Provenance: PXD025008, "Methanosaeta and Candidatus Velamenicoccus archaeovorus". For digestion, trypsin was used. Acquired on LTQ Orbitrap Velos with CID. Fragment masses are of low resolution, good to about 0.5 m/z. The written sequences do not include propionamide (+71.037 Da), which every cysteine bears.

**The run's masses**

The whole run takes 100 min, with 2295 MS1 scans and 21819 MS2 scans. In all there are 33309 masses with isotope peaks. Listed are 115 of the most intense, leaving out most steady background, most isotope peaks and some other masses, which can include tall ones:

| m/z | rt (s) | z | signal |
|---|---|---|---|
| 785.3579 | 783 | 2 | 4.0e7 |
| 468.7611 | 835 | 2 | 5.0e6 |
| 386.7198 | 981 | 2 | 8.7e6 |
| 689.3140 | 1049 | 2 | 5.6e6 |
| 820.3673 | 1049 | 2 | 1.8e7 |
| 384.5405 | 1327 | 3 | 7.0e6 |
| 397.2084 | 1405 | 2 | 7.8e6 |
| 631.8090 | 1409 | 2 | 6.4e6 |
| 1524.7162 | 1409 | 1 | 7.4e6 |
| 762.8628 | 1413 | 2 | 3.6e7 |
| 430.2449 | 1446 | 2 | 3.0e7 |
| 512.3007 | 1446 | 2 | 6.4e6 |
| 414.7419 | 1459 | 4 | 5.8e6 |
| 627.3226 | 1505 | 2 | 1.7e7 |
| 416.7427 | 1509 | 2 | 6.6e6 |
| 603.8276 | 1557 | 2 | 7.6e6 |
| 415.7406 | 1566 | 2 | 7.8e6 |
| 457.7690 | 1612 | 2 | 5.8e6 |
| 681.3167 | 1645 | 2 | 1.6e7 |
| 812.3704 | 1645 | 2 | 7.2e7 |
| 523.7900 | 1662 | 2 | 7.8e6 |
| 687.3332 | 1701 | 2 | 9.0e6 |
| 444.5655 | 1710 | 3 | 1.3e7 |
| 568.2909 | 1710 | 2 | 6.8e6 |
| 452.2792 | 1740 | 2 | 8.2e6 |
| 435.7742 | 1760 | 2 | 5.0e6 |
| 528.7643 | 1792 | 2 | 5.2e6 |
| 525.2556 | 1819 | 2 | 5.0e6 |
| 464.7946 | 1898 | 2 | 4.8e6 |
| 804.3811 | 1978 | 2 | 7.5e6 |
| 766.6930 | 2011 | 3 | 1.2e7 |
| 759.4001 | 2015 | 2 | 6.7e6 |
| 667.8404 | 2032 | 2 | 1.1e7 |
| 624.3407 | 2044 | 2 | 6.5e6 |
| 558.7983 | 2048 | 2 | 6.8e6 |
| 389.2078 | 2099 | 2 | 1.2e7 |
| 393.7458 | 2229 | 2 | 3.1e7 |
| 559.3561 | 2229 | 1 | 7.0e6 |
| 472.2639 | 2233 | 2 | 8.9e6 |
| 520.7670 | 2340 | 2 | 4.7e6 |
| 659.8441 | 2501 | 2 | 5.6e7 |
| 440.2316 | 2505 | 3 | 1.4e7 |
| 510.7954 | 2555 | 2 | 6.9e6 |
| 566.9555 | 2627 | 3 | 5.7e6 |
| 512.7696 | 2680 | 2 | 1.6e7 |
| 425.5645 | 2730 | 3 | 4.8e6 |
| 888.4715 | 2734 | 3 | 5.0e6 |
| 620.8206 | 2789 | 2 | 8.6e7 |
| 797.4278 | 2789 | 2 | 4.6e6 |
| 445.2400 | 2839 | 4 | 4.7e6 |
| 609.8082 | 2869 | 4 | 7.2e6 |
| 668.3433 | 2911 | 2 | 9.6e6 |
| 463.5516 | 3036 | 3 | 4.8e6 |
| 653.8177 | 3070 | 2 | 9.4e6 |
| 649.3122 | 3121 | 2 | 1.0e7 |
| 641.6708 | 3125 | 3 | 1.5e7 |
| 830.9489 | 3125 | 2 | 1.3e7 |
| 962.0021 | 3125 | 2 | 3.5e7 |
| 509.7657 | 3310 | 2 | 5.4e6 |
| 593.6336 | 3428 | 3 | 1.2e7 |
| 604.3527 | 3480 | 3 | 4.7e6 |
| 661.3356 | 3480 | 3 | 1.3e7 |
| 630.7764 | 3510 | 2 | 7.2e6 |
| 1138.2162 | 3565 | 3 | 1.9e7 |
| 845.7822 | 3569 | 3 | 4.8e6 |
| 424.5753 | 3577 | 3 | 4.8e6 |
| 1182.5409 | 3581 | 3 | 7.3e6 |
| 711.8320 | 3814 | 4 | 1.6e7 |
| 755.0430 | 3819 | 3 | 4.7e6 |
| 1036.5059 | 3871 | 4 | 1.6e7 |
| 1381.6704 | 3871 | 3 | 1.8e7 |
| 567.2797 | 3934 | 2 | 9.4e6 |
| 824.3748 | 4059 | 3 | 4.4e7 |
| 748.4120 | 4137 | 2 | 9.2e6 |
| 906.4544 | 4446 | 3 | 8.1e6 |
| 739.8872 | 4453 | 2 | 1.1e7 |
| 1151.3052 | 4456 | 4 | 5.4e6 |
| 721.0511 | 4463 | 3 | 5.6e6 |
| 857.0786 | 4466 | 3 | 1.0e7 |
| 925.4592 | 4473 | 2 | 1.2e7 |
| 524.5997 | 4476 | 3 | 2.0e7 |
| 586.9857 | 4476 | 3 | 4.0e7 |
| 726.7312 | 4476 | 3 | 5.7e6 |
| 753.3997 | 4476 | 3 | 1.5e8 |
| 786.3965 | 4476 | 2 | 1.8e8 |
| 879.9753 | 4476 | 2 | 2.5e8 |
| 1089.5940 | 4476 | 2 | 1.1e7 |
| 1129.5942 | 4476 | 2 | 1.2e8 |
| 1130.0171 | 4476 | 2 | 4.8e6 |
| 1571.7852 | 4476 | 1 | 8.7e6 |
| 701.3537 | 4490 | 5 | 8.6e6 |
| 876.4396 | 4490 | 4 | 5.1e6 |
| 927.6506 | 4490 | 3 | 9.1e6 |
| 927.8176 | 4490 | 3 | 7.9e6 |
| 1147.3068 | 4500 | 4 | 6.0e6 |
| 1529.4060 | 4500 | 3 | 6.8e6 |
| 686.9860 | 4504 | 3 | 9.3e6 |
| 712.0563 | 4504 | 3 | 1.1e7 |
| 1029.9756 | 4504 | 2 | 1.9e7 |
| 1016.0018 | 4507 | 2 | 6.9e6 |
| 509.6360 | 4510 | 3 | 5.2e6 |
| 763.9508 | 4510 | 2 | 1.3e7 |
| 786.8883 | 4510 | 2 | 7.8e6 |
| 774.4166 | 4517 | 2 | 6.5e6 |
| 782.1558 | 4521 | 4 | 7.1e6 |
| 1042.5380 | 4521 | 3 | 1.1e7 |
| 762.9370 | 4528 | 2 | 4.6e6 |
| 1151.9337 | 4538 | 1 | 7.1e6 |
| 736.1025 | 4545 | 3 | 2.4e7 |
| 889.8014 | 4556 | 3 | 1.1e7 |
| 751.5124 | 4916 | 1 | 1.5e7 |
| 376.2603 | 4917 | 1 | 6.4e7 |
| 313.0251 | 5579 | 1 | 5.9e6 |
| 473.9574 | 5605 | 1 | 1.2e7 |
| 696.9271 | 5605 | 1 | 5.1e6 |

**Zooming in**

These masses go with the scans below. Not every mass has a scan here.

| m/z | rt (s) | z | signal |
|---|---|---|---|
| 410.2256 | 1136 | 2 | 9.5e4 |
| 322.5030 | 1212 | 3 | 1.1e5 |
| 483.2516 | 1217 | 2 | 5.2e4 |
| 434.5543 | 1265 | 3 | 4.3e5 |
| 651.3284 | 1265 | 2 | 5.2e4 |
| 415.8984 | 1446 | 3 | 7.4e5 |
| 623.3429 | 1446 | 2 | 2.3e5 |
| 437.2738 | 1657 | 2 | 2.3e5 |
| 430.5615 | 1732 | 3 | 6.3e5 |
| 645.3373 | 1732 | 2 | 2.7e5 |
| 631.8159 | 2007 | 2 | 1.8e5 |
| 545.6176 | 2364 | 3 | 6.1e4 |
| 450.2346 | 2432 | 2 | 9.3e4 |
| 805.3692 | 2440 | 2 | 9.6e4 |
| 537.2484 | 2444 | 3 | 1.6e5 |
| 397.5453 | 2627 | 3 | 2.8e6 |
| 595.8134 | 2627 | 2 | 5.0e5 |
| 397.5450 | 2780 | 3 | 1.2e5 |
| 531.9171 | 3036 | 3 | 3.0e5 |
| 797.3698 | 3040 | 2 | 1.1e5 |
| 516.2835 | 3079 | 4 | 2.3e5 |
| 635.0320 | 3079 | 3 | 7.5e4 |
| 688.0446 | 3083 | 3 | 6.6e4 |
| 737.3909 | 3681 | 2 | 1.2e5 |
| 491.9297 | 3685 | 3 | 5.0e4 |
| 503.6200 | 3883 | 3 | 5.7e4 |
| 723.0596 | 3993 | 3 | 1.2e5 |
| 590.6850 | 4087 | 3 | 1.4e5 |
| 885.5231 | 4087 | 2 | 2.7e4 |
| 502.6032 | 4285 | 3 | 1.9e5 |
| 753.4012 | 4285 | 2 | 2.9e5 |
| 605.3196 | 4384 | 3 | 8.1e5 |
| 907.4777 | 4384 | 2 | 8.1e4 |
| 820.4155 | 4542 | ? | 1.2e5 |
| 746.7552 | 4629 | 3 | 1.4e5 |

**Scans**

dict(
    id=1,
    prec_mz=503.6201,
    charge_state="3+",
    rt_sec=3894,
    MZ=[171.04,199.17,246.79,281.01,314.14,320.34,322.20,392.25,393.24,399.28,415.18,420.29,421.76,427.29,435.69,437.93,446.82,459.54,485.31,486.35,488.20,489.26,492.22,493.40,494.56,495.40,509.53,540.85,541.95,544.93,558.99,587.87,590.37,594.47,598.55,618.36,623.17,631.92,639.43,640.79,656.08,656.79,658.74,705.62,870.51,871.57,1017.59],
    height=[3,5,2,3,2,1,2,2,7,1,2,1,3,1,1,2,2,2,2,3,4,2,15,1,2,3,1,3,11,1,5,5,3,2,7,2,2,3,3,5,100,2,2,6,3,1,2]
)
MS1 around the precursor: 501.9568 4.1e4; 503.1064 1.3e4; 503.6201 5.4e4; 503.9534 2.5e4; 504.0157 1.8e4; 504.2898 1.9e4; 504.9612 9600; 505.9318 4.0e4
Assignment: VVDISDKLFVAFR (prob. 0.99)
Peak annotations:
mz,ion
199.17,b2
393.24,y3
486.35,a5
492.22,y4
493.40,y4 iso1
541.95,y9 2+
558.99,b10 2+
598.55,y10 2+
639.43,y5
656.08,y11 2+
705.62,y12 2+
870.51,b8
871.57,b8 iso1
1017.59,b9

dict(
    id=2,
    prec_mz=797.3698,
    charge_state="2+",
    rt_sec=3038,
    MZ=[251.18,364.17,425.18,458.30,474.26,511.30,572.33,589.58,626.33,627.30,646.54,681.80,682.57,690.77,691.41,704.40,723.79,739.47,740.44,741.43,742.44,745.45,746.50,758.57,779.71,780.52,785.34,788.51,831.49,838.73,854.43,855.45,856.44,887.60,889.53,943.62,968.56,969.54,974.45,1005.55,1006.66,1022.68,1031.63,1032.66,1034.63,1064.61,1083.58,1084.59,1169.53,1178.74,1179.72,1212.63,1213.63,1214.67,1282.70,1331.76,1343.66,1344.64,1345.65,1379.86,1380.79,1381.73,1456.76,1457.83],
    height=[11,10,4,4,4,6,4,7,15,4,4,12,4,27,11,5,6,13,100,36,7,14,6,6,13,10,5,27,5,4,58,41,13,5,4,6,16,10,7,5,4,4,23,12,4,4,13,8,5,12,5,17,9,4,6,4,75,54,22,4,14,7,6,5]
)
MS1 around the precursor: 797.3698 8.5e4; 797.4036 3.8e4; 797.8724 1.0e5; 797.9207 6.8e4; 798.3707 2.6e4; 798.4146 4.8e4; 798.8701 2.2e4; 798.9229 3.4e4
Assignment: HIMEDIDPAFYSR (prob. 0.99)
Peak annotations:
mz,ion
251.18,b2
364.17,b3-H2O
425.18,y3
511.30,b4
572.33,y4
626.33,b5
627.30,b5 iso1
739.47,b6
740.44,y6
741.43,y6 iso1
788.51,p-H2O 2+
854.43,b7
855.45,y7
856.44,y7 iso1
968.56,y8
969.54,y8 iso1
1083.58,y9
1084.59,y9 iso1
1169.53,b10
1212.63,y10
1213.63,y10 iso1
1343.66,y11
1344.64,y11 iso1
1456.76,y12
1457.83,y12 iso1

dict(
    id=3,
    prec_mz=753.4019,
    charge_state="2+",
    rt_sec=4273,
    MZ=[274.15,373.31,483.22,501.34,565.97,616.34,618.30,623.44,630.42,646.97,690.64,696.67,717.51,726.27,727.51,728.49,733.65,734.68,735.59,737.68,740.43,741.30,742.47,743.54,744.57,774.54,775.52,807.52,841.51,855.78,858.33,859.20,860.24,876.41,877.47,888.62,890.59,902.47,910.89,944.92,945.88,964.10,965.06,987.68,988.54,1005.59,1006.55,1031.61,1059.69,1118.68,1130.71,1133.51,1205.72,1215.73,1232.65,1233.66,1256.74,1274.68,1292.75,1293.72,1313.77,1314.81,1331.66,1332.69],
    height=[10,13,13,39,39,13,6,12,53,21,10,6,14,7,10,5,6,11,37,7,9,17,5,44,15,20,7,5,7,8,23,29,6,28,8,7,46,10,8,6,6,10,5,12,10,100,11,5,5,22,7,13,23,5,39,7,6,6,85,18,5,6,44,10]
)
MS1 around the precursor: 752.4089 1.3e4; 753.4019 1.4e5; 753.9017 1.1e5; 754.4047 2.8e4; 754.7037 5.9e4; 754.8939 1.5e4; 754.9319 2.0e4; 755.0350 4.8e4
Assignment: NVSSLDFLEQVVR (prob. 0.99)
Peak annotations:
mz,ion
274.15,y2
373.31,y3
483.22,b5-H2O
501.34,y4 or b5
616.34,b6
630.42,y5
646.97,y11 2+
696.67,y12 2+
743.54,y6
876.41,b8
877.47,b8 iso1
890.59,y7
987.68,y8-H2O or b9-H2O
1005.59,y8
1006.55,y8 iso1
1118.68,y9
1133.51,b10
1205.72,y10
1215.73,b11-NH3
1232.65,b11
1233.66,b11 iso1
1274.68,y11-H2O
1292.75,y11
1293.72,y11 iso1
1313.77,b12-H2O
1314.81,b12-NH3
1331.66,b12
1332.69,b12 iso1

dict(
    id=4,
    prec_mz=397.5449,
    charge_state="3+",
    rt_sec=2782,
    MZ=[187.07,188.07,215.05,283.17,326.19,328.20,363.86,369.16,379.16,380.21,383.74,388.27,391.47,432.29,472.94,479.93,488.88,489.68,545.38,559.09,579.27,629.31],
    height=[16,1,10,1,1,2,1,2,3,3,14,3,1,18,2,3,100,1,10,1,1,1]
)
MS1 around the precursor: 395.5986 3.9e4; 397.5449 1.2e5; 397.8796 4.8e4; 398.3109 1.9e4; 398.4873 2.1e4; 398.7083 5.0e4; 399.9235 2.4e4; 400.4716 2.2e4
Assignment: TLLPHFGYDK (prob. 0.99)
Peak annotations:
mz,ion
187.07,a2
215.05,b2
383.74,y6 2+ or b7 2+
432.29,y7 2+
479.93,y8-H2O 2+
488.88,y8 2+
545.38,y9 2+

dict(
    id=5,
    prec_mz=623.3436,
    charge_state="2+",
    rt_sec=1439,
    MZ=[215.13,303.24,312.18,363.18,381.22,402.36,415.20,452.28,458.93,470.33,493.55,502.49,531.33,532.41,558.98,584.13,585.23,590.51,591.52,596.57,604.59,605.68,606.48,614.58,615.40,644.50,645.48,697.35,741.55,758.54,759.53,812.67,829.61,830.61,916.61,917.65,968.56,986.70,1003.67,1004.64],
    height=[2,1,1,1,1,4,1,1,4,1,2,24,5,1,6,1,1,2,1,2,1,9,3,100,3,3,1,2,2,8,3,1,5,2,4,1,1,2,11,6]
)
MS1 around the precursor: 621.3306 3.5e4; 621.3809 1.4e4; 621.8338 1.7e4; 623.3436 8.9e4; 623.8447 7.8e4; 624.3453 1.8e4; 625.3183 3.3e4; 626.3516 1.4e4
Assignment: EISSANLEVKR (prob. 0.99)
Peak annotations:
mz,ion
215.13,a2
402.36,y3
458.93,y8 2+
493.55,y9-H2O 2+
502.49,y9 2+
531.33,y4
532.41,y4 iso1
558.98,y10 2+
614.58,p-H2O 2+
644.50,y5
645.48,y5 iso1
697.35,b7-H2O
758.54,y6
759.53,y6 iso1
829.61,y7
830.61,y7 iso1
916.61,y8
917.65,y8 iso1
1003.67,y9
1004.64,y9 iso1

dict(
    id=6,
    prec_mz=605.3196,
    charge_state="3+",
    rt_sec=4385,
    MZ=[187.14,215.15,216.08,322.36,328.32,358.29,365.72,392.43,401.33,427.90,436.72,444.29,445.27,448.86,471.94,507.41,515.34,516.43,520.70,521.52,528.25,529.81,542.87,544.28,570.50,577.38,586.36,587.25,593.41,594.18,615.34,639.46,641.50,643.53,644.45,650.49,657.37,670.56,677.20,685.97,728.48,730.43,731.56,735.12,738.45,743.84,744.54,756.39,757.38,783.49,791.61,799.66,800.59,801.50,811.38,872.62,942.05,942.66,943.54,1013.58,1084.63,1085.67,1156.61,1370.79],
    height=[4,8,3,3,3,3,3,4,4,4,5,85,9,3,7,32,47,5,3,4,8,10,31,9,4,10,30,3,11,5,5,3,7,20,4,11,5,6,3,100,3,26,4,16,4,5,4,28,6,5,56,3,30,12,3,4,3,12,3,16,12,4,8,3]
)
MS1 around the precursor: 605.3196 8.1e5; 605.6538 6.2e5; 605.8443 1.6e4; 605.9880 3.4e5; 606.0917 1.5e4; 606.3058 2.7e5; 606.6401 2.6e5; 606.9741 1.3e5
Assignment: TLLEEAVWAASQAPTAR (prob. 0.99)
Peak annotations:
mz,ion
187.14,a2
215.15,b2
322.36,y6 2+
328.32,b3
365.72,y7 2+
401.33,y8 2+
436.72,y9 2+
444.29,y4
445.27,y4 iso1
471.94,b8 2+
507.41,b9 2+
515.34,y5
516.43,y5 iso1
529.81,y10 2+
542.87,b10 2+
577.38,b11-H2O 2+
586.36,b5
587.25,b5 iso1
639.46,b6-H2O
641.50,b12-H2O 2+
643.53,y6
644.45,y6 iso1
650.49,b12 2+
657.37,b6
685.97,b13 2+
728.48,a7
730.43,y7
731.56,y7 iso1
738.45,b7-H2O
743.84,y14 2+
756.39,b7
757.38,b7 iso1
783.49,y8-H2O
791.61,y15-H2O 2+
800.59,y15 2+
872.62,y9
942.66,b8
943.54,b8 iso1
1013.58,b9
1084.63,b10
1085.67,b10 iso1
1370.79,b13

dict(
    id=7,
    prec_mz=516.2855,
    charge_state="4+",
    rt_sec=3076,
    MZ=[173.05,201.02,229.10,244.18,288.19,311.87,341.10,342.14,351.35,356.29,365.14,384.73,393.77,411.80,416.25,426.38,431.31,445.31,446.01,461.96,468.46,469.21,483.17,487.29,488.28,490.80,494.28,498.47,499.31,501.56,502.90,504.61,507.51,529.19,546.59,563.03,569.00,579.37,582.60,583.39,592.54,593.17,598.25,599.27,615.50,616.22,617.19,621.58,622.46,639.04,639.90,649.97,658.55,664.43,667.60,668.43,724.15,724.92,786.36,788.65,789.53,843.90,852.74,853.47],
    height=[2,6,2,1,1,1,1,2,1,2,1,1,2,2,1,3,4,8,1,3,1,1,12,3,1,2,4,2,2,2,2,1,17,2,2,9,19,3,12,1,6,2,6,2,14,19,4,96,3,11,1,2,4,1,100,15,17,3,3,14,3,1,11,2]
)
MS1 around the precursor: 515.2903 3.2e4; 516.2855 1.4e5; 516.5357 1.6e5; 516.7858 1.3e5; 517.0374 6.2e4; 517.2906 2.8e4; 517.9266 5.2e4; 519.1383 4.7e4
Assignment: AESAQELGLEVLAEKHPLK (prob. 0.99)
Peak annotations:
mz,ion
173.05,a2
201.02,b2
426.38,y11 3+
483.17,y13 3+
487.29,b5
488.28,b5 iso1
494.28,y4
569.00,y15 3+
582.60,y10 2+
598.25,b6-H2O
615.50,y17-H2O 3+
616.22,b6
617.19,b6 iso1
639.04,y11 2+
667.60,y12 2+
724.15,y13 2+
786.36,b8
788.65,y14 2+
852.74,y15 2+
853.47,b16 2+

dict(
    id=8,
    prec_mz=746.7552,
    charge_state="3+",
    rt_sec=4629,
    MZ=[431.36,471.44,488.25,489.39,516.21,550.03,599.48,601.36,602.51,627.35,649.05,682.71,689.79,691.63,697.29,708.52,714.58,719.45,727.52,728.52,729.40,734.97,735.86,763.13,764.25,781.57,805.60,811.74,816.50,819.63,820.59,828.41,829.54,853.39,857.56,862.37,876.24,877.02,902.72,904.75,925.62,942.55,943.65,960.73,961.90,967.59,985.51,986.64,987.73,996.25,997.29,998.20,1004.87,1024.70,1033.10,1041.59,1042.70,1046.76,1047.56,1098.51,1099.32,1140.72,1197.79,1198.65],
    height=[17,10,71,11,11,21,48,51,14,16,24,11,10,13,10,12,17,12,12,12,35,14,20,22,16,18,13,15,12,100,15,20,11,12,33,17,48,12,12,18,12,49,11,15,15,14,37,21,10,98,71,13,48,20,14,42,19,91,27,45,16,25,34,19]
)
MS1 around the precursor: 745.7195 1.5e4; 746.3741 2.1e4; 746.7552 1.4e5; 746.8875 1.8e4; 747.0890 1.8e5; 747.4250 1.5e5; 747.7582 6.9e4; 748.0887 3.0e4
Assignment: VMADVDLLQIVVNNLIGNAVK (prob. 0.99)
Peak annotations:
mz,ion
431.36,y4
488.25,y5
489.39,y5 iso1
516.21,b5
550.03,b10 2+
599.48,b11 2+
601.36,y6
602.51,y6 iso1
627.35,y12 2+
649.05,b12 2+
691.63,y13 2+
714.58,y7
763.13,b14 2+
819.63,b15 2+
828.41,y8
829.54,y8 iso1
857.56,b8
876.24,b16 2+
904.75,b17 2+
942.55,y9
943.65,y9 iso1
985.51,b9
986.64,b9 iso1
1004.87,y19 2+
1041.59,y10
1042.70,y10 iso1
1046.76,b20 2+
1098.51,b10
1099.32,b10 iso1
1140.72,y11
1197.79,b11
1198.65,b11 iso1

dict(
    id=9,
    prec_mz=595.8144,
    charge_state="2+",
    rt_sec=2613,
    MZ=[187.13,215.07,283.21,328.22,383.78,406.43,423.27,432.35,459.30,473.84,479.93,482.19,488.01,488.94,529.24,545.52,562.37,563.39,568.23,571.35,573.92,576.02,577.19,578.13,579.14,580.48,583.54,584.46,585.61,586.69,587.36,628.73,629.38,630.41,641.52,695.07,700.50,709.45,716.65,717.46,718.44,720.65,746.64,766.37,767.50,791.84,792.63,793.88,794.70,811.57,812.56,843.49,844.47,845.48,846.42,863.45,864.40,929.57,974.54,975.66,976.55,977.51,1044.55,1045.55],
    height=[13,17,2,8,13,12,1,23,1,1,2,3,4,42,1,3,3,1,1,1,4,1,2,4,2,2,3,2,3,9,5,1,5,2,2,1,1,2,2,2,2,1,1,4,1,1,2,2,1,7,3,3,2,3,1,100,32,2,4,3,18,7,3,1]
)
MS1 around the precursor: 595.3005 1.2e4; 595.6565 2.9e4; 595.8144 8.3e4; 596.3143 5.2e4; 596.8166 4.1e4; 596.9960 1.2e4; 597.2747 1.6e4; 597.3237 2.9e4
Same neutral mass as scan 4, in a different charge state, but 3 min earlier. The peaks in common include that scan's b2, y7 2+ and y8 2+.
Assignment: TLLPHFGYDK (prob. 0.99)
Peak annotations:
mz,ion
187.13,a2
215.07,b2
328.22,b3
383.78,y6 2+ or b7 2+
432.35,y7 2+
482.19,y4
488.94,y8 2+
562.37,b5
563.39,b5 iso1
586.69,p-H2O 2+
629.38,y5
630.41,y5 iso1
709.45,b6
845.48,y7-H2O
863.45,y7
864.40,y7 iso1
976.55,y8
977.51,y8 iso1
1044.55,b9
1045.55,b9 iso1

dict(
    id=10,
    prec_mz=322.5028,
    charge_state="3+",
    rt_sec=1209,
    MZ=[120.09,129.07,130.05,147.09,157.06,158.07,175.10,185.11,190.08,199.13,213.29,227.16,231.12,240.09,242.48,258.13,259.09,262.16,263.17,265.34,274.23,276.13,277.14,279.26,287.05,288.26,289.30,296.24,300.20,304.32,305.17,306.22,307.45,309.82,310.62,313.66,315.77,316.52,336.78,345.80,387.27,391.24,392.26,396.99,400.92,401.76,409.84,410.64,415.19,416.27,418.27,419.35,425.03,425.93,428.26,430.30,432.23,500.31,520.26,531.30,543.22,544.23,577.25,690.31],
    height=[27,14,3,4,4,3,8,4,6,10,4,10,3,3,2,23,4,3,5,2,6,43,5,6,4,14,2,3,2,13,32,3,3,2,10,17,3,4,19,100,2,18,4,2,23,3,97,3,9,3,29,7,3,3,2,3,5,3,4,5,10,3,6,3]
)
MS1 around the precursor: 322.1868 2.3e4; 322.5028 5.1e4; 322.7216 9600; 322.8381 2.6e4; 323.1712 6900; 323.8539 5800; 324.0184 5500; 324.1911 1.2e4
Assignment: FKLGEDEK (prob. 0.99)
Peak annotations:
mz,ion
120.09,immonium F
129.07,y1-H2O
147.09,y1
258.13,b2-H2O or y2-H2O
276.13,y2 or b2
288.26,b5 2+
336.78,b6-H2O 2+ or y6-H2O 2+
345.80,y6 2+ or b6 2+
391.24,y3
392.26,y3 iso1
409.84,y7 2+
520.26,y4
577.25,y5

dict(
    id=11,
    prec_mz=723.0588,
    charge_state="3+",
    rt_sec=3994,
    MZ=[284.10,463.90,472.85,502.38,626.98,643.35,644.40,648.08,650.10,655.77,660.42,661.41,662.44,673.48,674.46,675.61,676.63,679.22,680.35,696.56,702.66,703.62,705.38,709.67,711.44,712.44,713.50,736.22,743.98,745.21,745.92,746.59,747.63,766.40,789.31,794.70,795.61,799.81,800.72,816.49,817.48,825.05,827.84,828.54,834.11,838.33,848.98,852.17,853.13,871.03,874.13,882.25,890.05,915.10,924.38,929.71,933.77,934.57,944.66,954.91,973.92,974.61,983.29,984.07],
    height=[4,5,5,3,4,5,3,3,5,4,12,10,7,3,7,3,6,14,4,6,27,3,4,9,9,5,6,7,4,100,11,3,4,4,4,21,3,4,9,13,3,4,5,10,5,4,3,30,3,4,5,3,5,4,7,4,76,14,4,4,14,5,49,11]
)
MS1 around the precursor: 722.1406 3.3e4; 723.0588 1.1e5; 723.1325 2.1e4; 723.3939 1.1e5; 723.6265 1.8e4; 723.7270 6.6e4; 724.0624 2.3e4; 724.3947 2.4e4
Assignment: TTVYDVPPHDLIAATALELK (prob. 0.99)
Peak annotations:
mz,ion
502.38,y4
648.08,y12 2+
674.46,y6
675.61,y6 iso1
679.22,b6
680.35,b6 iso1
696.56,y13 2+
745.21,y14 2+ or y7
794.70,y15 2+
816.49,y8
817.48,y8 iso1
852.17,y16 2+
890.05,b17 2+
929.71,y9
933.77,y17 2+
983.29,y18 2+

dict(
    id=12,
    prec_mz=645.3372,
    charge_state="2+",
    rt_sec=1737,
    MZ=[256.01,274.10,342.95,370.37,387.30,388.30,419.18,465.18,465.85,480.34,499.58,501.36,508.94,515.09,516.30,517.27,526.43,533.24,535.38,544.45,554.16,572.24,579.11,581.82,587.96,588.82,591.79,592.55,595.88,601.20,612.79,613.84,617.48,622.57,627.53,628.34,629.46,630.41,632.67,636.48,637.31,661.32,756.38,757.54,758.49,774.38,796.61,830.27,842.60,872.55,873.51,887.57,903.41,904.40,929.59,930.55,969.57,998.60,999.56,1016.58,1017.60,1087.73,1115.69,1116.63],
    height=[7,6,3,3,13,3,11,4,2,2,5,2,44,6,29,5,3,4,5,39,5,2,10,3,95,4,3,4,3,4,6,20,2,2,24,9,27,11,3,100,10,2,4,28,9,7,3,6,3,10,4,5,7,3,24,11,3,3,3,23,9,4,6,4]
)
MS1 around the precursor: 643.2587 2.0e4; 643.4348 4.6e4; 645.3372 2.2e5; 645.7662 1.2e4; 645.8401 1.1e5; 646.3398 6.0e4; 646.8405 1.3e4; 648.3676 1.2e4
Assignment: DSASGDKIELVR (prob. 0.99)
Peak annotations:
mz,ion
274.10,b3
387.30,y3
388.30,y3 iso1
508.94,y9 2+ or b10 2+
516.30,y4
517.27,y4 iso1
533.24,b6
544.45,y10 2+
587.96,y11 2+
629.46,y5
630.41,y5 iso1
636.48,p-H2O 2+
661.32,b7
756.38,b8-H2O
757.54,y6
758.49,y6 iso1
774.38,b8
872.55,y7
873.51,y7 iso1
903.41,b9
904.40,b9 iso1
929.59,y8
930.55,y8 iso1
1016.58,y9
1017.60,y9 iso1
1087.73,y10
1115.69,b11
1116.63,b11 iso1

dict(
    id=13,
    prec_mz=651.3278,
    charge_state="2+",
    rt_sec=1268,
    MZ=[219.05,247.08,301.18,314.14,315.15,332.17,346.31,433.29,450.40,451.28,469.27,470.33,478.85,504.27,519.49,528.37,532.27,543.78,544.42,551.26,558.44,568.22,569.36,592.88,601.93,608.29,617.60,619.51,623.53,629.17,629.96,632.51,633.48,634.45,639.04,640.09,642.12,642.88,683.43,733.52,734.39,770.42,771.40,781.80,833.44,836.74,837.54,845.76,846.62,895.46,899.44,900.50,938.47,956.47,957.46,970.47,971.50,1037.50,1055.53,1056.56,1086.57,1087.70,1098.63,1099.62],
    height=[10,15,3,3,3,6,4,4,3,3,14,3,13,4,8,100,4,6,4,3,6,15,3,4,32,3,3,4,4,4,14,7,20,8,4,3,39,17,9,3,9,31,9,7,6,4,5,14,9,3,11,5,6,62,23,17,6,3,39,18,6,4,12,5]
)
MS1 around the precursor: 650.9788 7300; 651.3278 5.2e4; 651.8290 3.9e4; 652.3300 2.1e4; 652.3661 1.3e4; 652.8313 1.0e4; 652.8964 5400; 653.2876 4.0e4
Assignment: VFVGESDVHQGK (prob. 0.99)
Peak annotations:
mz,ion
219.05,a2
247.08,b2
314.14,y3-H2O
315.15,y3-NH3
332.17,y3
346.31,b3
450.40,y8 2+
469.27,y4
470.33,y4 iso1
478.85,y9 2+
504.27,a5
519.49,y10-H2O 2+
528.37,y10 2+
532.27,b5
551.26,y5-NH3
568.22,y5
569.36,y5 iso1
601.93,y11 2+
642.12,p-H2O 2+
683.43,y6
734.39,b7
770.42,y7
771.40,y7 iso1
833.44,b8
899.44,y8
900.50,y8 iso1
938.47,y9-H2O
956.47,y9
957.46,y9 iso1
970.47,b9
971.50,b9 iso1
1037.50,y10-H2O
1055.53,y10
1056.56,y10 iso1
1098.63,b10
1099.62,b10 iso1

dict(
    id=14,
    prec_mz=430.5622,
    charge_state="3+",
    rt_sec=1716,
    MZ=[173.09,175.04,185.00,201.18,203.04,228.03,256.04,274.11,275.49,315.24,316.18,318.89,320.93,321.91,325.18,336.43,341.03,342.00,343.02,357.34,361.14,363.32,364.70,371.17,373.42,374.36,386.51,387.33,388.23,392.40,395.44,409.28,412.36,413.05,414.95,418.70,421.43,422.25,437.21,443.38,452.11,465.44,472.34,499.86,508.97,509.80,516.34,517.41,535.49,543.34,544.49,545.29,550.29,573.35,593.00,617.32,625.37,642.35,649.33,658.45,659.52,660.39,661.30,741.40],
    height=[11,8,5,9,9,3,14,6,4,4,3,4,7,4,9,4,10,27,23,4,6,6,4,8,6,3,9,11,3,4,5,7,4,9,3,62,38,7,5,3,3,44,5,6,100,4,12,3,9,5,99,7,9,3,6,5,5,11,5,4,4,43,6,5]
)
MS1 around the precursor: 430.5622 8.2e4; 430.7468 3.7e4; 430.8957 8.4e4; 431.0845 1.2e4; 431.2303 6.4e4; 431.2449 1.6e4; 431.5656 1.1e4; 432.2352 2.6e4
The same neutral mass as scan 12, at another charge and at about the same time. Shared peaks include that scan's y3, y4 and y10 2+.
Assignment: DSASGDKIELVR (prob. 0.99)
Peak annotations:
mz,ion
175.04,y1 or a2
203.04,b2
256.04,b3-H2O or y2-H2O
361.14,b4
387.33,y3
388.23,y3 iso1
465.44,y8 2+
508.97,y9 2+ or b10 2+
516.34,y4
517.41,y4 iso1
535.49,y10-H2O 2+
544.49,y10 2+

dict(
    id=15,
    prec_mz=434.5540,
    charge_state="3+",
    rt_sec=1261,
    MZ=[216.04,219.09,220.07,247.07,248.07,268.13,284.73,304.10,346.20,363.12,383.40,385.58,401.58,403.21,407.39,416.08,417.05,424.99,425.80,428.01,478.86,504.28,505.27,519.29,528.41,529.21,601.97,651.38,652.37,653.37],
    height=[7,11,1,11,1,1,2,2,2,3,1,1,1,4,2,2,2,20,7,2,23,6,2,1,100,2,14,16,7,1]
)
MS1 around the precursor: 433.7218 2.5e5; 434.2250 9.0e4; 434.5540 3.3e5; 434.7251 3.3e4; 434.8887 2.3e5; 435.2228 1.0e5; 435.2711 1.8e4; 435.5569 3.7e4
Same neutral mass as scan 13, at another charge and at about the same time. The peaks in common include that scan's b2, b3, y9 2+, y10 2+ and y11 2+.
Assignment: VFVGESDVHQGK (prob. 0.99)
Peak annotations:
mz,ion
219.09,a2
247.07,b2
346.20,b3
403.21,b4
417.05,b8 2+
478.86,y9 2+
504.28,a5
528.41,y10 2+
601.97,y11 2+

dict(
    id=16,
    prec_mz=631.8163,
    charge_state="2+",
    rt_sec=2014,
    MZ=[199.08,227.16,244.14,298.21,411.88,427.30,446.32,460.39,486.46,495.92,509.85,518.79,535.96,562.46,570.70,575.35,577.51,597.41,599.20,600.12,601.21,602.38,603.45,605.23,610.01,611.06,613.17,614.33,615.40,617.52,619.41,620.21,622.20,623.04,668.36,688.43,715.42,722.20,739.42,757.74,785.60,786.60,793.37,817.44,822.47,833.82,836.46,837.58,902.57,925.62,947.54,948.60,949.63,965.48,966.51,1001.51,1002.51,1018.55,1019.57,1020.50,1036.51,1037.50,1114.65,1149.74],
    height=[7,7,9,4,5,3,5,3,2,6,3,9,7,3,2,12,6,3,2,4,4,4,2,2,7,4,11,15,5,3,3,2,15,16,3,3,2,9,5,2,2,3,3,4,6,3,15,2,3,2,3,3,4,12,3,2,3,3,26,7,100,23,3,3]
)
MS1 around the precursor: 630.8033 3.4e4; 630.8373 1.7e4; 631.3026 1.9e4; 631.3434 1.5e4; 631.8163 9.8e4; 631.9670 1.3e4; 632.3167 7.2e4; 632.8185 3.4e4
Assignment: no confident match

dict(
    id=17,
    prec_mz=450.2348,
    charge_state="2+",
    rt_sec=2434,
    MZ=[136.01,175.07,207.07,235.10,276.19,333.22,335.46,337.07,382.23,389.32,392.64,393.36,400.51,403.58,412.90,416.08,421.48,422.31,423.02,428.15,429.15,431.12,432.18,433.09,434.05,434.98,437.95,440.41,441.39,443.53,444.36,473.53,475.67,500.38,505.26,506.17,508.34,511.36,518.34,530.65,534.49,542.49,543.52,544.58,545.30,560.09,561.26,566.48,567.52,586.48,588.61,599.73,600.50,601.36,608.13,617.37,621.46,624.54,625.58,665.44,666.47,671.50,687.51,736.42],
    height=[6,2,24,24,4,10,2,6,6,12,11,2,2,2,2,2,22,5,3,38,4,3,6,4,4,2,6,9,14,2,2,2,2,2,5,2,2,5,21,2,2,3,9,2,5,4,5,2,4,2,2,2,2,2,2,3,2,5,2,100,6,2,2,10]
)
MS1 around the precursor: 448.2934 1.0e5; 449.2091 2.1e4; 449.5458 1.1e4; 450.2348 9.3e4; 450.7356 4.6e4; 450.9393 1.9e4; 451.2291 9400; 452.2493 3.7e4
Assignment: YAFELTR (prob. 0.99)
Peak annotations:
mz,ion
207.07,a2
235.10,b2
276.19,y2
333.22,y5 2+
382.23,b3
389.32,y3
441.39,p-H2O 2+
500.38,y4-H2O
511.36,b4
518.34,y4
665.44,y5
666.47,y5 iso1
736.42,y6

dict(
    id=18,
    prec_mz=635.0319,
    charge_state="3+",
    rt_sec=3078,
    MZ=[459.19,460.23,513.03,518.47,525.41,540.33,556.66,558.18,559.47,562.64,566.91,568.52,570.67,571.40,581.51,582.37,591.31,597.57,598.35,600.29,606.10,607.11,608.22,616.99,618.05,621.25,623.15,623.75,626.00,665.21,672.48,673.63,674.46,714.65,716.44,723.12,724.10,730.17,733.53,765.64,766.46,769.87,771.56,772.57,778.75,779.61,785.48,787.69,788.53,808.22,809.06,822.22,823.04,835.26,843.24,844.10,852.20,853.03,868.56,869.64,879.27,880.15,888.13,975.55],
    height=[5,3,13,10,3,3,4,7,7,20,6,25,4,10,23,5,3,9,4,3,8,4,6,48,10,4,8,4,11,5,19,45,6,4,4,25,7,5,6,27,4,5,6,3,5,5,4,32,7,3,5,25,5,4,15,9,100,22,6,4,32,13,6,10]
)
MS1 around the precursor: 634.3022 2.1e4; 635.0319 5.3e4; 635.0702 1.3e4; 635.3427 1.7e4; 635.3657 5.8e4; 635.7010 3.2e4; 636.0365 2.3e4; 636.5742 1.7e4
Assignment: SIEEVLAHRPNLVAINK (prob. 0.99)
Peak annotations:
mz,ion
459.19,b4
513.03,y9 2+
518.47,b9 2+
568.52,y15 3+
581.51,y10 2+
616.99,y11 2+
673.63,y12 2+
723.12,y13 2+
765.64,b14 2+
771.56,y7
772.57,y7 iso1
787.69,y14 2+
822.22,b15 2+
852.20,y15 2+
868.56,y8
869.64,y8 iso1
879.27,b16 2+ or b8

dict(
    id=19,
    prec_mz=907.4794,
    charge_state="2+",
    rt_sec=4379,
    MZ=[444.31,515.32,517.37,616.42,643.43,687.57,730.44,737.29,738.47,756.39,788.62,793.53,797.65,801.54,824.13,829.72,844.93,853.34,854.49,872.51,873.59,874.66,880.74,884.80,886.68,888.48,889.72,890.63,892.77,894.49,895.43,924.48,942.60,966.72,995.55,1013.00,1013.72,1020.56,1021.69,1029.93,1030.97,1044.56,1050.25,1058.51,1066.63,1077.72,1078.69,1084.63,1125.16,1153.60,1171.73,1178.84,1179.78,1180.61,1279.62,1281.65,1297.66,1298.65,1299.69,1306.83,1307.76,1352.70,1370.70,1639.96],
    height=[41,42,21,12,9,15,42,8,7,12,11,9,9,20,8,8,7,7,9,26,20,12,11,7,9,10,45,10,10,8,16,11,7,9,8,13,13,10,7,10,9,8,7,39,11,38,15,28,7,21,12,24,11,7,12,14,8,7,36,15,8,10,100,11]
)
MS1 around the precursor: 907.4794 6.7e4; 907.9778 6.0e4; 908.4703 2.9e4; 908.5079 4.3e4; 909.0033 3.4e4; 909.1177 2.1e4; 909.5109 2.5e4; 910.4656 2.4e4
Same neutral mass as scan 6, in a different charge state and at about the same time. Recurring here: scan 6's b9, b10, b13, y4, y5, y6, y7 and y9.
Assignment: TLLEEAVWAASQAPTAR (prob. 0.99)
Peak annotations:
mz,ion
444.31,y4
515.32,y5
643.43,y6
730.44,y7
756.39,b7
801.54,y8
854.49,y9-H2O
872.51,y9
924.48,b8-H2O
942.60,b8
995.55,b9-H2O
1013.72,b9
1058.51,y10
1066.63,b10-H2O
1084.63,b10
1153.60,b11-H2O
1171.73,b11
1281.65,b12-H2O
1299.69,b12
1352.70,b13-H2O
1370.70,b13
1639.96,b16

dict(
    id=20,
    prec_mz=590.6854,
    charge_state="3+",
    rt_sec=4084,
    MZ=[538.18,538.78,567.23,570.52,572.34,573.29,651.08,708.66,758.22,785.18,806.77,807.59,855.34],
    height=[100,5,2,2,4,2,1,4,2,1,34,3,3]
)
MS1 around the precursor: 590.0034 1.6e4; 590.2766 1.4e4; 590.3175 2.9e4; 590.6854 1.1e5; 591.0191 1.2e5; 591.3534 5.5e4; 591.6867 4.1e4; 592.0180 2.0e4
Assignment: ASPVDLTLPEKFVILK (prob. 0.85)
Peak annotations:
mz,ion
538.18,y14 3+
708.66,y12 2+
758.22,y13 2+
806.77,y14 2+

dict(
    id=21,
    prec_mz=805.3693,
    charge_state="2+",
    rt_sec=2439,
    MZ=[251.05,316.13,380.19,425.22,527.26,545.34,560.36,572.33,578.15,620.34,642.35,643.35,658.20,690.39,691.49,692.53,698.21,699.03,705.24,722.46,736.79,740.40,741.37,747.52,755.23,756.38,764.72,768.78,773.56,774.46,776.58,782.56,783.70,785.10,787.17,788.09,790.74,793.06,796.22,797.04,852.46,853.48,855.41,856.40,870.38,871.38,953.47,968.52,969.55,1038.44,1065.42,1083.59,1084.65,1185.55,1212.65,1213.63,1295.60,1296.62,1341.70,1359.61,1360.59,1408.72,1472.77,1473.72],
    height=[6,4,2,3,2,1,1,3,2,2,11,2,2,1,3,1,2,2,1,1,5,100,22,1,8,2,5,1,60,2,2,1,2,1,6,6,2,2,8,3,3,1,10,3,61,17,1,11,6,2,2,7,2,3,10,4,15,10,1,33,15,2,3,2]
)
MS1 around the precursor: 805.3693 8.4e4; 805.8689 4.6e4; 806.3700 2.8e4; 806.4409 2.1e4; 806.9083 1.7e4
Against scan 2, the neutral mass is about 16.00 Da heavier. Shared peaks include that scan's b2, y3, y4, y6, y7, y8, y9 and y10. Shifted by that mass: that scan's b4 to 527.26, b5 to 642.35, b6 to 755.23, b7 to 870.38, b10 to 1185.55.
Assignment: HIM(+15.99)EDIDPAFYSR (prob. 0.99)
Peak annotations:
mz,ion
251.05,b2
425.22,y3
527.26,b4
572.33,y4
642.35,b5
736.79,y12 2+
740.40,y6
741.37,y6 iso1
755.23,b6
756.38,b6 iso1
796.22,p-H2O 2+
852.46,b7-H2O
853.48,b7-H2O iso1
855.41,y7
856.40,y7 iso1
870.38,b7
871.38,b7 iso1
968.52,y8
969.55,y8 iso1
1038.44,b9
1083.59,y9
1084.65,y9 iso1
1185.55,b10
1212.65,y10
1213.63,y10 iso1
1359.61,y11
1360.59,y11 iso1
1472.77,y12
1473.72,y12 iso1

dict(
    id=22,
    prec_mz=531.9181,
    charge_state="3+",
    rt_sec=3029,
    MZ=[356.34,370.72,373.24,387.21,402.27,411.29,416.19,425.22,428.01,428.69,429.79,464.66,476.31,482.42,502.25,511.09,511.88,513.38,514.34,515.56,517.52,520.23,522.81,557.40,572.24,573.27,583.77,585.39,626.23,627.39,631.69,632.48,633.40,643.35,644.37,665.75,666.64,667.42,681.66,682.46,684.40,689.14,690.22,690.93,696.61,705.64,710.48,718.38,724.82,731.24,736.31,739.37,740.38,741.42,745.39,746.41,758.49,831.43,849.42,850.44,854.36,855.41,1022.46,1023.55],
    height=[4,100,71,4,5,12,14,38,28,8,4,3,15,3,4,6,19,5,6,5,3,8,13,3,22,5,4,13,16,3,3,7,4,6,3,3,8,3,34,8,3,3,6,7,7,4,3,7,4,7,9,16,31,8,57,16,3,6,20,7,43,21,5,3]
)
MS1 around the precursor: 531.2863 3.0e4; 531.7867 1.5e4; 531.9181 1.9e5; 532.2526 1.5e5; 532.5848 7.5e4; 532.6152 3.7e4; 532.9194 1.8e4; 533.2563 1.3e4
Same neutral mass as scan 2, in a different charge state and at about the same time. Shared peaks include scan 2's b5, b6, b7, y3, y4 and y6.
Assignment: HIMEDIDPAFYSR (prob. 0.99)
Peak annotations:
mz,ion
425.22,y3
428.01,b7 2+ or y7 2+
476.31,b8 2+
511.88,b9 2+
572.24,y4
573.27,y4 iso1
585.39,b10 2+
626.23,b5
627.39,b5 iso1
643.35,y5
644.37,y5 iso1
710.48,b12 2+
739.37,b6
740.38,y6
741.42,y6 iso1
854.36,b7
1022.46,b9
1023.55,b9 iso1

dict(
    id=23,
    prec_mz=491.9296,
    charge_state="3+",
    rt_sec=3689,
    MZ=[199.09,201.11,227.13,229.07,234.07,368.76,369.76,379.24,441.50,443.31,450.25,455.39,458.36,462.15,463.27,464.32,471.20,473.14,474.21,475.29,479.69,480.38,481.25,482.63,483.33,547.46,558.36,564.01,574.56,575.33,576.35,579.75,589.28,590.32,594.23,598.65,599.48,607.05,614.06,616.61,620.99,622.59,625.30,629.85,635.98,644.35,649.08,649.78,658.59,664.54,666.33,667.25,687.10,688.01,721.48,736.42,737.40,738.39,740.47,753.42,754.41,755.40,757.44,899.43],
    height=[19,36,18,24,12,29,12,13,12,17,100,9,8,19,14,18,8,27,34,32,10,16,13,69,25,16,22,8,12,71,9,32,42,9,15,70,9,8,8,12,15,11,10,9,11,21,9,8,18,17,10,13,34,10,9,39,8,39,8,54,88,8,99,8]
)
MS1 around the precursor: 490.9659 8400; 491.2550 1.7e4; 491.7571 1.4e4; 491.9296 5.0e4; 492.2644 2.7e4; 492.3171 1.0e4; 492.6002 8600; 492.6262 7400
Assignment: YNIAIYFNQISK (prob. 0.99)
Peak annotations:
mz,ion
234.07,y2
368.76,y6 2+
443.31,b7 2+
450.25,y7 2+
458.36,y4-NH3
462.15,b4
475.29,y4
575.33,b5
576.35,b5 iso1
589.28,y5
590.32,y5 iso1
598.65,y10 2+
620.99,b10 2+
664.54,b11 2+
736.42,y6
737.40,y6 iso1
738.39,b6
899.43,y7

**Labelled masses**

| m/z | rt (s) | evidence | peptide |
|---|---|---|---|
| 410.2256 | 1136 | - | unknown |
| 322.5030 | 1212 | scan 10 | FKLGEDEK |
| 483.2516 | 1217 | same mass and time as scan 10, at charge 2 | FKLGEDEK |
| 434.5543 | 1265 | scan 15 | VFVGESDVHQGK |
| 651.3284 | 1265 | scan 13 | VFVGESDVHQGK |
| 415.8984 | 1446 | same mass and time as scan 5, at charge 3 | EISSANLEVKR |
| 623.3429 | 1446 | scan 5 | EISSANLEVKR |
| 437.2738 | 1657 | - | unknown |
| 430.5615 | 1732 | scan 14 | DSASGDKIELVR |
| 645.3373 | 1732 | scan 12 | DSASGDKIELVR |
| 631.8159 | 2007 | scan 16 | unknown |
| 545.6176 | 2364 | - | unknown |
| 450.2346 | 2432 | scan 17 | YAFELTR |
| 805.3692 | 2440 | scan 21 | HIM(+15.99)EDIDPAFYSR |
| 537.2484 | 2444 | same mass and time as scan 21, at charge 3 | HIM(+15.99)EDIDPAFYSR |
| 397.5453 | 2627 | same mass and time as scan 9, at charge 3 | TLLPHFGYDK |
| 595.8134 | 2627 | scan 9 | TLLPHFGYDK |
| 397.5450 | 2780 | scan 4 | TLLPHFGYDK |
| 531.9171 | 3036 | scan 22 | HIMEDIDPAFYSR |
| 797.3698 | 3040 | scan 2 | HIMEDIDPAFYSR |
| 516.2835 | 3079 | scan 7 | AESAQELGLEVLAEKHPLK |
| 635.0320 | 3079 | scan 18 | SIEEVLAHRPNLVAINK |
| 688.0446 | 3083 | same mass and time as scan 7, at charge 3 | AESAQELGLEVLAEKHPLK |
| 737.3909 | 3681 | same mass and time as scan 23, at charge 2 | YNIAIYFNQISK |
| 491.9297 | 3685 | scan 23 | YNIAIYFNQISK |
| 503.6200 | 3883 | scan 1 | VVDISDKLFVAFR |
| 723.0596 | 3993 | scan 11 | TTVYDVPPHDLIAATALELK |
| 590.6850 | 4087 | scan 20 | ASPVDLTLPEKFVILK |
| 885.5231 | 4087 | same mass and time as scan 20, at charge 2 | ASPVDLTLPEKFVILK |
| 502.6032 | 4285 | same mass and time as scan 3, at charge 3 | NVSSLDFLEQVVR |
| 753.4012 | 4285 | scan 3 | NVSSLDFLEQVVR |
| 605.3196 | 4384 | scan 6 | TLLEEAVWAASQAPTAR |
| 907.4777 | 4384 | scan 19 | TLLEEAVWAASQAPTAR |
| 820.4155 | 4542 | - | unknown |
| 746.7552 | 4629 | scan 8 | VMADVDLLQIVVNNLIGNAVK |